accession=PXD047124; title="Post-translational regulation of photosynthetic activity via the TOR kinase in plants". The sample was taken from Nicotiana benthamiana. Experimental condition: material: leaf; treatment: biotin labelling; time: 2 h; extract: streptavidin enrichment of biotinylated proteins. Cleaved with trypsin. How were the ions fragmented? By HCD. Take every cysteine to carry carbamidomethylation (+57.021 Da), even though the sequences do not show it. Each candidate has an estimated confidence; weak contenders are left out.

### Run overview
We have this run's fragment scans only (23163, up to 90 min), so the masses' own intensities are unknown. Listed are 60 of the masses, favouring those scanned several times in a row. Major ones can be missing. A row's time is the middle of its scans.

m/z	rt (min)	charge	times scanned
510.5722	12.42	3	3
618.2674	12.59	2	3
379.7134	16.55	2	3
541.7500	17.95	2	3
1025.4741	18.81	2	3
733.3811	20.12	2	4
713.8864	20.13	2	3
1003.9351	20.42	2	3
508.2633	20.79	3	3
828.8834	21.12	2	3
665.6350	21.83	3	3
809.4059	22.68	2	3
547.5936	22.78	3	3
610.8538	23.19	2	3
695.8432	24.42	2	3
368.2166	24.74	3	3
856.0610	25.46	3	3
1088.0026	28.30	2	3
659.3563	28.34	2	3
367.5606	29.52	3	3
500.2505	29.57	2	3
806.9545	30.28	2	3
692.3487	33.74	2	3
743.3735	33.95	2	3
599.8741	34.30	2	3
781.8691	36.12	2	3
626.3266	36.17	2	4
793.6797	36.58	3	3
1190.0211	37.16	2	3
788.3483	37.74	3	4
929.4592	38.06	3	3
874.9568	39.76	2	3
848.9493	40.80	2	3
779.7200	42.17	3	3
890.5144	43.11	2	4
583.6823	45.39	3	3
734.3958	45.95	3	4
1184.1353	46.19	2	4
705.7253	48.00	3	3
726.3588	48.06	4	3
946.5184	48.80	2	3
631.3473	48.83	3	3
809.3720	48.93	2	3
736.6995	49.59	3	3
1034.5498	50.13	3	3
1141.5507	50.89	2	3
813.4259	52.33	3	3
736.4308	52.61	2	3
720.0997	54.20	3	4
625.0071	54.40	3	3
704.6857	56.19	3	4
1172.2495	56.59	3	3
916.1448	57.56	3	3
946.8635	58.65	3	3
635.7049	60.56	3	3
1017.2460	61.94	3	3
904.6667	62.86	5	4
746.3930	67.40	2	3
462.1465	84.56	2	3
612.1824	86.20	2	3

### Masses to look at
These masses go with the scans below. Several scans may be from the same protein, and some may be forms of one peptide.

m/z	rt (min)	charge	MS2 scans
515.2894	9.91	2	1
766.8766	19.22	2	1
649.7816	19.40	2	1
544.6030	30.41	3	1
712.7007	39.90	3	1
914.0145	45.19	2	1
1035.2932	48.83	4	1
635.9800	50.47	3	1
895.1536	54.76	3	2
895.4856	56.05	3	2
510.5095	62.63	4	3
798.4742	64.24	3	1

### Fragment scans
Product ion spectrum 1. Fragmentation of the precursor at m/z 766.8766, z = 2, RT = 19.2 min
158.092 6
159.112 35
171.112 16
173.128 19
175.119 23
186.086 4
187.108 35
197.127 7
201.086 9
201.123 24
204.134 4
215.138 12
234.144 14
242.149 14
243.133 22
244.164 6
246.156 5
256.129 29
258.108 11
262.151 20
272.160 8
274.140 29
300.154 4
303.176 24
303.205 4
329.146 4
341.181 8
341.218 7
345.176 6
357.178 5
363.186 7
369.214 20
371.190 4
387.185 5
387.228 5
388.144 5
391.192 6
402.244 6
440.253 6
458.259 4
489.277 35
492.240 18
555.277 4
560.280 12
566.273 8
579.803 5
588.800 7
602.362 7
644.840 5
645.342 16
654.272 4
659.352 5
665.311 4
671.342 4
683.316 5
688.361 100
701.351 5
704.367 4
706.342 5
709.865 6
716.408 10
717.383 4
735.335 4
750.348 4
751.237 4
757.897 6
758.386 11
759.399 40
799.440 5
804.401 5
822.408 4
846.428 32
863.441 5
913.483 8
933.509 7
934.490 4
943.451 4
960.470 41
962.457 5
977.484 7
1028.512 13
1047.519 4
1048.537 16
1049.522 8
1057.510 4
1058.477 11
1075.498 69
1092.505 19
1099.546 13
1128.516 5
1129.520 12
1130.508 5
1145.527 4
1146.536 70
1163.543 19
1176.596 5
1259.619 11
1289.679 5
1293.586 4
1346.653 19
Ion assignments:
mz,ion
158.092,y1-NH3
159.112,a2
173.128,internal SL-CO
175.119,y1
187.108,b2
197.127,internal PV
201.123,internal SL
256.129,b3-H2O
262.151,y2
272.160,internal SLA
274.140,b3
300.154,internal LAD
369.214,b4-H2O
387.185,internal SLAD
387.228,b4
388.144,internal ADNS
391.192,y3
440.253,b5-H2O
458.259,b5
492.240,y4
555.277,b6-H2O
665.311,y13-NH3^2
688.361,y6
759.399,y7
846.428,y8
943.451,y9-NH3
960.470,y9
1058.477,y10-NH3
1075.498,y10
1128.516,y11-H2O
1129.520,y11-NH3
1146.536,y11
1259.619,y12
1346.653,y13
Top candidate: SVSLADNSAPVTESR
Conf.: secure
Source protein: Fatty-acid-binding protein 1 isoform X1 (LOC104249161, A0A1U7YL39, Nicotiana sylvestris)

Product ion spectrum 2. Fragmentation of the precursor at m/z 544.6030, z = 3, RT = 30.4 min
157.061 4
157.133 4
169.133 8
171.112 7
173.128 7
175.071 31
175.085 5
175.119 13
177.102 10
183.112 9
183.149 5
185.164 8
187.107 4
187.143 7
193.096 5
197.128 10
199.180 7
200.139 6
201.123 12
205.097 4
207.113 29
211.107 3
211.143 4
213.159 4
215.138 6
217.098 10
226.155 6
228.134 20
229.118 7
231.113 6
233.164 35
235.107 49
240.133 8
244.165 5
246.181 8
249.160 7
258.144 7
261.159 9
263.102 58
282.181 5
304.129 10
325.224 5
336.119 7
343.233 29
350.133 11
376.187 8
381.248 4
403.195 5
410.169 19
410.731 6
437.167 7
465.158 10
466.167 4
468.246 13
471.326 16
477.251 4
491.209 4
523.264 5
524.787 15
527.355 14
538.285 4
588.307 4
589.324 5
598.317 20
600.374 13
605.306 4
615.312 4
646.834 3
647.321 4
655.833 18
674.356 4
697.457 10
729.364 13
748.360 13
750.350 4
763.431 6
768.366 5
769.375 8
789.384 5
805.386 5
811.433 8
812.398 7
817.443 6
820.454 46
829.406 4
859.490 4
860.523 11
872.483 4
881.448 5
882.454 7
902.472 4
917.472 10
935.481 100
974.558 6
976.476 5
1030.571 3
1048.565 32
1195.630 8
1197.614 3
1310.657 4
Ion assignments:
mz,ion
157.061,b2-H2O
175.071,b2
246.181,y2
304.129,b3-H2O
325.224,y3-H2O
336.119,internal DGY
343.233,y3
350.133,internal SFD
376.187,internal DFI
410.169,internal FDF
410.731,y7^2
437.167,b4
465.158,internal DGYE
468.246,y8^2
471.326,y4
491.209,internal DFID
524.787,y9^2
598.317,y10^2
600.374,y5
646.834,y11-H2O^2
647.321,y11-NH3^2
655.833,y11^2
729.364,y12^2
763.431,y6
820.454,y7
917.472,y8-H2O
935.481,y8
1048.565,y9
1195.630,y10
1310.657,y11
Top candidate: SSFDFIDGYEKPVK
Conf.: secure
Source protein: Starch synthase, chloroplastic/amyloplastic (LOC104222724, A0A1U7VWZ3, Nicotiana sylvestris)

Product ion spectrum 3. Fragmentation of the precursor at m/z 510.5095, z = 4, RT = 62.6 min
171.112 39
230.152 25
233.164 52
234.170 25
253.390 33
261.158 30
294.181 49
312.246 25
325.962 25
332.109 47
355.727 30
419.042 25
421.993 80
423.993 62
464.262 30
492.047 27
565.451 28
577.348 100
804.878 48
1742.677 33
Ion assignments: no assignments
Top candidate: not identified

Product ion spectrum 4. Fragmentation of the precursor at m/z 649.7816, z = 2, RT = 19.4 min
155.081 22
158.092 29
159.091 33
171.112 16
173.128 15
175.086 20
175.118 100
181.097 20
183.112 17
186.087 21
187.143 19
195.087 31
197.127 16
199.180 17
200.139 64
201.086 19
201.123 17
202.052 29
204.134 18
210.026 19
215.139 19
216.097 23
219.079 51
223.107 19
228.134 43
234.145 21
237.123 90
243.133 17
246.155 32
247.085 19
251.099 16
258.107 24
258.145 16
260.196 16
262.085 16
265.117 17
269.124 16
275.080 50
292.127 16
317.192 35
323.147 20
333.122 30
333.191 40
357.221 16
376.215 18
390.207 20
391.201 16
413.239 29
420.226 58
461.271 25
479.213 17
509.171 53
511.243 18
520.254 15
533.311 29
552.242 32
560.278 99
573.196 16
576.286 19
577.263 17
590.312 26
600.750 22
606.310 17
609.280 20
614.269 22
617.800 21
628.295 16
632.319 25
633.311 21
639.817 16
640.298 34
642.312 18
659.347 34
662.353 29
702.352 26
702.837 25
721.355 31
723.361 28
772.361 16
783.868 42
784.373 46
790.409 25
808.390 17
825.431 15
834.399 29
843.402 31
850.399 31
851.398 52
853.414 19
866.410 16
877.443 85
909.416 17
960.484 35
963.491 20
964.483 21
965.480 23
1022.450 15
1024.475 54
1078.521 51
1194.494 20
Ion assignments:
mz,ion
159.091,immonium W
247.085,a2
275.080,b2
333.191,y2
420.226,y3
533.311,y4
662.353,y5
790.409,y6
877.443,y7
960.484,y8-CH4SO
1024.475,y8
Top candidate: NCM[+15.9949]SQELSWK
Conf.: secure
Source protein: Starch synthase, chloroplastic/amyloplastic (LOC104222724, A0A1U7VWZ3, Nicotiana sylvestris)

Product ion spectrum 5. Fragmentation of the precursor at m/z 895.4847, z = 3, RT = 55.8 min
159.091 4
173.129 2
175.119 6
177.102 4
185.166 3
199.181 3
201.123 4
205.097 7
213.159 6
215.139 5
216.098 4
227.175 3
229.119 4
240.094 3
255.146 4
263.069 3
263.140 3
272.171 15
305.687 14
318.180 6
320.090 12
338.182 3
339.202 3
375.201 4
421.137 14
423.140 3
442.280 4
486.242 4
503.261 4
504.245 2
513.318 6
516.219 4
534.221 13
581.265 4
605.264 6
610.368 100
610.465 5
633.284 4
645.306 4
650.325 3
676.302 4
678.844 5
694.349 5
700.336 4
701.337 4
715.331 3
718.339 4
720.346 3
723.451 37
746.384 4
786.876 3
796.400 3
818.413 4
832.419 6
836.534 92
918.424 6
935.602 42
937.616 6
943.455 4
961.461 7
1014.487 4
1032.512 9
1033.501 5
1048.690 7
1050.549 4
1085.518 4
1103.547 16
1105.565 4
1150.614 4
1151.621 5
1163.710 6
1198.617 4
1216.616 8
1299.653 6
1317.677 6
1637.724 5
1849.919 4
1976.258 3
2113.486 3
Ion assignments:
mz,ion
175.119,y1
177.102,a2
185.166,internal LV-CO
199.181,internal II-CO
201.123,internal DL-CO
205.097,b2
213.159,internal LV
215.139,internal LT
216.098,internal QS
227.175,internal II
229.119,internal DL
255.146,y2-NH3
263.069,internal M[+15.9949]D
272.171,y2
305.687,y6^2
318.180,b3
320.090,internal GM[+15.9949]D
339.202,internal IPAG
375.201,b4
421.137,internal TGM[+15.9949]D
442.280,y4
503.261,b5
513.318,y5
610.368,y6
723.451,y7
832.419,b8
836.534,y8
935.602,y9
943.455,b9-H2O
961.461,b9
1014.487,b10-H2O
1048.690,y10
1085.518,b11-H2O
1103.547,b11
1163.710,y11
1198.617,b12-H2O
1216.616,b12
1299.653,b13-H2O
1317.677,b13
Top candidate: GFLGQSELEAALTGM[+15.9949]DLVIIPAGIPR
Conf.: secure
Source protein: malate dehydrogenase (LOC107797501, A0A1S4AGW0, Nicotiana tabacum) (or a close relative)

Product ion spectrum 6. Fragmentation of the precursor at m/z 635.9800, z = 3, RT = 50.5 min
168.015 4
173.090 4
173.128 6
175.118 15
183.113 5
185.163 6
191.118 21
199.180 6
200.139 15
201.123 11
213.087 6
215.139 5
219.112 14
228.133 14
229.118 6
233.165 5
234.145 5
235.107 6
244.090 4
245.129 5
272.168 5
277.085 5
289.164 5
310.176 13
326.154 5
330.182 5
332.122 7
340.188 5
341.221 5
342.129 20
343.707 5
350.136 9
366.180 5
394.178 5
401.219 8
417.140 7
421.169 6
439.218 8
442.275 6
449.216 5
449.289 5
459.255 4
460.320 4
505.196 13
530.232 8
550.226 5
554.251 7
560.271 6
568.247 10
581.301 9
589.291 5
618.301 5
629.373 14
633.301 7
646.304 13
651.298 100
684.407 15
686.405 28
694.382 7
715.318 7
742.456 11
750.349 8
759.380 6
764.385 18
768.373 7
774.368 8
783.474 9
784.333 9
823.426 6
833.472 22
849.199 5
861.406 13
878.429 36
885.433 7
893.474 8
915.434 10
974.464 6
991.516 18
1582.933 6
Ion assignments:
mz,ion
235.107,b2
310.176,y2
326.154,y5^2
332.122,internal DFS-H2O
341.221,internal LLN
342.129,internal PDE
350.136,internal DFS
439.218,y3
505.196,internal PDEY
550.226,b5-H2O
554.251,y4
568.247,b5
651.298,y5
715.318,b6
764.385,y6
784.333,b7-H2O
861.406,y7-NH3
878.429,y7
915.434,b8
974.464,y8-NH3
991.516,y8
Top candidate: FSFADFSLLNLPDEYK
Conf.: uncertain
Runners-up: FAFSDFSLLNLPDEYK [outside chance]
Another sequence also explains some of the peaks.

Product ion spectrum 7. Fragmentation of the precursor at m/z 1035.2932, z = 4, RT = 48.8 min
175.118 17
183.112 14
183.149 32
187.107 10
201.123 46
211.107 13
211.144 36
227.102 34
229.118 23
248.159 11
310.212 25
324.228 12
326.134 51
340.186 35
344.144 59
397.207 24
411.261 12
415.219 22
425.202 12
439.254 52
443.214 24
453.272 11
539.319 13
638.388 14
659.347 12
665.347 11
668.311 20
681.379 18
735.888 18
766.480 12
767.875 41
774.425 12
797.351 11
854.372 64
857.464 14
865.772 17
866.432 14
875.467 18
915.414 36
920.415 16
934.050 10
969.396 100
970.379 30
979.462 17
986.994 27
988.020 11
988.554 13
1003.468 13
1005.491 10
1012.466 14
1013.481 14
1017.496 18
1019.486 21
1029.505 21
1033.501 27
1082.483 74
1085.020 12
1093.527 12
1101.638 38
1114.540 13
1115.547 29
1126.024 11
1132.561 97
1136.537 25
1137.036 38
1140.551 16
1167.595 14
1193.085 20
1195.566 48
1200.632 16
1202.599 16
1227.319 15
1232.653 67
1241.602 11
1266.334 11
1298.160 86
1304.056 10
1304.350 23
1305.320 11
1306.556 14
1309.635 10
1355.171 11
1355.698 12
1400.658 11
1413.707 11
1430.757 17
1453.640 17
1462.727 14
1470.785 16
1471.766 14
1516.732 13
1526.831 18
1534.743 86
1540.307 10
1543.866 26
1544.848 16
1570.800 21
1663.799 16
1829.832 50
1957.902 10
Ion assignments:
mz,ion
201.123,a2
211.107,b2-H2O
229.118,b2
248.159,y2
324.228,internal ILP
326.134,b3-H2O
344.144,b3
411.261,internal PLLS
415.219,a4
425.202,b4-H2O
443.214,b4
539.319,internal PLLSQ
638.388,internal PLLSQV
659.347,b14^2
865.772,y22^3
915.414,y15^2
934.050,b19^2
979.462,y16^2
1012.466,y8
1136.537,y19^2
1137.036,y19^2 isotope
1140.551,y9
1193.085,y20^2
1232.653,y34^3
1241.602,y10
1298.160,y22^2
1430.757,b15
1543.866,b16
1829.832,y15
1957.902,y16
Top candidate: EVDVPVVGGHAGVTILPLLSQVKPPCSFTQEETEYLTK
Conf.: probable
Source protein: malate dehydrogenase (LOC107797501, A0A1S4AGW0, Nicotiana tabacum)

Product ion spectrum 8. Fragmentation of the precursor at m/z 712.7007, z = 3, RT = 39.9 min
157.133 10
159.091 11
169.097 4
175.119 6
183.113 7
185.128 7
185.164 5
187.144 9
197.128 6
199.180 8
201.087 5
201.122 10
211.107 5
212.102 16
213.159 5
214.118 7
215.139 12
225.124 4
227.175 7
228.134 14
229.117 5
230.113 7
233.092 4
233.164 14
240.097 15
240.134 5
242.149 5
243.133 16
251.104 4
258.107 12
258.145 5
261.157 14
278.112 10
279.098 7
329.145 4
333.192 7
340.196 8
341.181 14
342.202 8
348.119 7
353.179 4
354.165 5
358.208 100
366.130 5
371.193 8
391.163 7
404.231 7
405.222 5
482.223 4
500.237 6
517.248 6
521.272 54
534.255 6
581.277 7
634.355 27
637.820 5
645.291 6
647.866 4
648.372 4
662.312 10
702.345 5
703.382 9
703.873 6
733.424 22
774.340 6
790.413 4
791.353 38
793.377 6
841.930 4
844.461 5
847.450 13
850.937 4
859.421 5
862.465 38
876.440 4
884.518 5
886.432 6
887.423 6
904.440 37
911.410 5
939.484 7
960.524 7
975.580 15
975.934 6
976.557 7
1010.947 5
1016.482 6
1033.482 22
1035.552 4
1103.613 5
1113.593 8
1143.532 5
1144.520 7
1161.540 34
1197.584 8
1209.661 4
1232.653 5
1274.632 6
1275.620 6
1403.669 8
Ion assignments:
mz,ion
185.164,internal VL-CO
201.122,internal EV-CO
211.107,internal EV-H2O
212.102,internal PN
213.159,internal VL
215.139,internal EI-CO
225.124,internal EI-H2O
229.117,internal EV
230.113,internal EQ-CO
240.097,internal EQ-H2O
240.134,b2-H2O
242.149,internal QL
243.133,internal EI
258.107,internal EQ
258.145,b2
261.157,y2
340.196,y3-H2O
341.181,y3-NH3
342.202,internal LEV
353.179,internal QEI-H2O
358.208,y3
371.193,internal QEI
500.237,internal EQEI
517.248,b8^2
521.272,y4
534.255,b4
581.277,b9^2
634.355,y5
637.820,b10^2
645.291,b5-NH3
662.312,b5
702.345,b11^2
733.424,y6
791.353,b6
844.461,y7-H2O
862.465,y7
886.432,b7-H2O
887.423,b7-NH3
904.440,b7
1033.482,b8
1103.613,y9
1143.532,b9-H2O
1144.520,b9-NH3
1161.540,b9
1232.653,y10
1274.632,b10
1403.669,b11
Top candidate: KEFEQEIEQLEVLYPNK
Conf.: secure
Source protein: Starch synthase, chloroplastic/amyloplastic (LOC104222724, A0A1U7VWZ3, Nicotiana sylvestris)

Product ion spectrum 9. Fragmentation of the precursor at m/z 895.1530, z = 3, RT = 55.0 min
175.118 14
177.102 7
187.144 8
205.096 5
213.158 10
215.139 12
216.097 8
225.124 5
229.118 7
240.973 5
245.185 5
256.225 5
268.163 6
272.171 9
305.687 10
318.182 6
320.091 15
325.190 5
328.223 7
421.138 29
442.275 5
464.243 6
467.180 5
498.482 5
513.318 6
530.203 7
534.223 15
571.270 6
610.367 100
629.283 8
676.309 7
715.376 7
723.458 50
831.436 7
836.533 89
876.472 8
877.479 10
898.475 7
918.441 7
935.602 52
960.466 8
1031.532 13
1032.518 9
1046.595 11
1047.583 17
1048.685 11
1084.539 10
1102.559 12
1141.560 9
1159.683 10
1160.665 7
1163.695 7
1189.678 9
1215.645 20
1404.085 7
Ion assignments:
mz,ion
175.118,y1
177.102,a2
187.144,internal LT-CO
205.096,b2
213.158,internal LV
215.139,internal LT
216.097,internal QS
229.118,internal DL
268.163,internal GIP
272.171,y2
305.687,y6^2
318.182,b3
320.091,internal GM[+15.9949]D
421.138,internal TGM[+15.9949]D
442.275,y4
513.318,y5
610.367,y6
723.458,y7
831.436,b8
836.533,y8
935.602,y9
960.466,b9
1031.532,b10
1047.583,y20^2
1048.685,y10
1084.539,b11-H2O
1102.559,b11
1163.695,y11
1215.645,b12
Top candidate: GFLGQSQLEAALTGM[+15.9949]DLVIIPAGIPR
Conf.: secure
Source protein: malate dehydrogenase (LOC107797501, A0A1S4AGW0, Nicotiana tabacum)

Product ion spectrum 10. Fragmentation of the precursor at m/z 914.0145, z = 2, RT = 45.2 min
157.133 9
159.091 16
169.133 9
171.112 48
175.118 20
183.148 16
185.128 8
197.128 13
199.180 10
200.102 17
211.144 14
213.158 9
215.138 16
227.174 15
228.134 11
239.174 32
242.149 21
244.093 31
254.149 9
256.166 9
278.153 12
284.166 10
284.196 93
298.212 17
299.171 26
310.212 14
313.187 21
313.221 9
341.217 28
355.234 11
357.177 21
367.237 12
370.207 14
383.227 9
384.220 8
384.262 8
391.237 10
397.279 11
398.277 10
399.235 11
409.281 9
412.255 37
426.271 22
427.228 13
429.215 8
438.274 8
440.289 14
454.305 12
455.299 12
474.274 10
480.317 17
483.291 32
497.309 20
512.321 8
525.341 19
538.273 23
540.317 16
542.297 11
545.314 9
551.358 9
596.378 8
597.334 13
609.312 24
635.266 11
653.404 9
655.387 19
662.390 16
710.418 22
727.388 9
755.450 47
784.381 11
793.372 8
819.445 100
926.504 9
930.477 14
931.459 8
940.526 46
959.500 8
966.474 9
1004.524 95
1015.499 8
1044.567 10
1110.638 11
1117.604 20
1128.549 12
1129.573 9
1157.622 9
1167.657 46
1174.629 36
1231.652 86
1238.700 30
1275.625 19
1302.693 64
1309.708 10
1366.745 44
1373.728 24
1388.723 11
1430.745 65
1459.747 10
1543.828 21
Ion assignments:
mz,ion
157.133,internal AI-CO
171.112,b2
183.148,internal PL-CO
185.128,internal AI
199.180,internal IL-CO
200.102,internal GAA
211.144,internal PL
227.174,internal IL
228.134,internal GGI
242.149,internal LGA
278.153,y2
284.196,b3
298.212,internal AIL
299.171,internal IGQ
313.187,internal LGAA
355.234,internal AILG
391.237,y3
397.279,b4
429.215,internal PLAM[+15.9949]
454.305,b5
474.274,y4-CH4SO
525.341,b6
538.273,y4
542.297,internal PLAM[+15.9949]L
545.314,y5-CH4SO
596.378,b7
609.312,y5
653.404,b8
710.418,b9
755.450,y7-CH4SO
819.445,y7
930.477,y8-NH3
940.526,y9-CH4SO
1004.524,y9
1110.638,y11-CH4SO
1117.604,y10
1167.657,y12-CH4SO
1174.629,y11
1231.652,y12
1302.693,y13
1366.745,y15-CH4SO
1373.728,y14
1430.745,y15
1543.828,y16
Top candidate: VAILGAAGGIGQPLAM[+15.9949]LMK
Conf.: secure
Source protein: malate dehydrogenase (LOC107797501, A0A1S4AGW0, Nicotiana tabacum)

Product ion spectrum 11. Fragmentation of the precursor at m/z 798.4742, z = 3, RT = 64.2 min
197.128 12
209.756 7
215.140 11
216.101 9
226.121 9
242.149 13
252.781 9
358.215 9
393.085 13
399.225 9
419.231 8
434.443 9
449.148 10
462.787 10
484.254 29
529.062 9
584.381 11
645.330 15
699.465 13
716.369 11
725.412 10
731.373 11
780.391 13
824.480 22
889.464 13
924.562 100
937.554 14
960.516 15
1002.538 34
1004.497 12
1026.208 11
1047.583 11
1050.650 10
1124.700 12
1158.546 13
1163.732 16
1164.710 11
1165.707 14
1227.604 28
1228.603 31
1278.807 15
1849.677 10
Ion assignments:
mz,ion
358.215,internal IPF
462.787,y8^2
584.381,internal PFLIL
645.330,b7
699.465,y6
889.464,b9
924.562,y8
1002.538,b10
1165.707,y10
1278.807,y11
Top candidate: FAGAANIPFLILQLPQIILNAR
Conf.: probable
Source protein: Maltose excess protein 1-like, chloroplastic (LOC104219037, A0A1U7VNL1, Nicotiana sylvestris)

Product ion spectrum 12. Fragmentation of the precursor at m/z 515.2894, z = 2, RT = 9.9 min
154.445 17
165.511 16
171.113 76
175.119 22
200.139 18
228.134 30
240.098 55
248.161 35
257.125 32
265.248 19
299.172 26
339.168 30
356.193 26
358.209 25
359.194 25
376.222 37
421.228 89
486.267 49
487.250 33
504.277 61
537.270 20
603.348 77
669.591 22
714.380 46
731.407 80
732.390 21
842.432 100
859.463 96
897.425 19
Ion assignments:
mz,ion
171.113,b2
200.139,internal VQ-CO
228.134,internal VQ
248.161,y2
257.125,internal QQ
299.172,b3
356.193,internal VQQ
358.209,y3-H2O
359.194,y3-NH3
376.222,y3
421.228,y7-H2O^2
486.267,y4-H2O
487.250,y4-NH3
504.277,y4
603.348,y5
714.380,y6-NH3
731.407,y6
842.432,y7-NH3
859.463,y7
Top candidate: AVQQVQQTK
Conf.: secure
Source protein: protein-serine/threonine phosphatase (LOC104229979, A0A1U7WM25, Nicotiana sylvestris)

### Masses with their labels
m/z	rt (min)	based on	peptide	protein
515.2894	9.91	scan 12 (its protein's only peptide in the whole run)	AVQQVQQTK	protein-serine/threonine phosphatase (A0A1U7WM25) (rests on one peptide)
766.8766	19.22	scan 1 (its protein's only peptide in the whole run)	SVSLADNSAPVTESR	Fatty-acid-binding protein 1 isoform X1 (A0A1U7YL39) (rests on one peptide)
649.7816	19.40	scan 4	NCM[+15.9949]SQELSWK	Starch synthase, chloroplastic/amyloplastic (A0A1U7VWZ3)
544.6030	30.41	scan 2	SSFDFIDGYEKPVK	Starch synthase, chloroplastic/amyloplastic (A0A1U7VWZ3)
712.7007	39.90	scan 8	KEFEQEIEQLEVLYPNK	Starch synthase, chloroplastic/amyloplastic (A0A1U7VWZ3)
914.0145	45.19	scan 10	VAILGAAGGIGQPLAM[+15.9949]LMK	malate dehydrogenase (A0A1S4AGW0)
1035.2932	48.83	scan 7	EVDVPVVGGHAGVTILPLLSQVKPPCSFTQEETEYLTK	malate dehydrogenase (A0A1S4AGW0)
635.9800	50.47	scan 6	FSFADFSLLNLPDEYK (uncertain)	-
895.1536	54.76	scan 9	GFLGQSQLEAALTGM[+15.9949]DLVIIPAGIPR	malate dehydrogenase (A0A1S4AGW0)
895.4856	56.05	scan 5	GFLGQSELEAALTGM[+15.9949]DLVIIPAGIPR	malate dehydrogenase (A0A1S4AGW0) (or a close relative)
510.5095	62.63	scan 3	unassigned	-
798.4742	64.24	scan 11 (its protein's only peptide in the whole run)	FAGAANIPFLILQLPQIILNAR	Maltose excess protein 1-like, chloroplastic (A0A1U7VNL1) (rests on one peptide)

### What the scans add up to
- Scans 2, 4 and 8: 3 peptides of Starch synthase, chloroplastic/amyloplastic (LOC104222724, A0A1U7VWZ3, Nicotiana sylvestris). These scans cover residues 293-306, 445-461 and 567-576 of its 614 residues.
- Scans 5, 7, 9 and 10: 4 peptides of malate dehydrogenase (LOC107797501, A0A1S4AGW0, Nicotiana tabacum). These scans cover residues 48-66, 100-125 and 212-249 of its 357 residues. 1 of the peptides could also come from a close relative.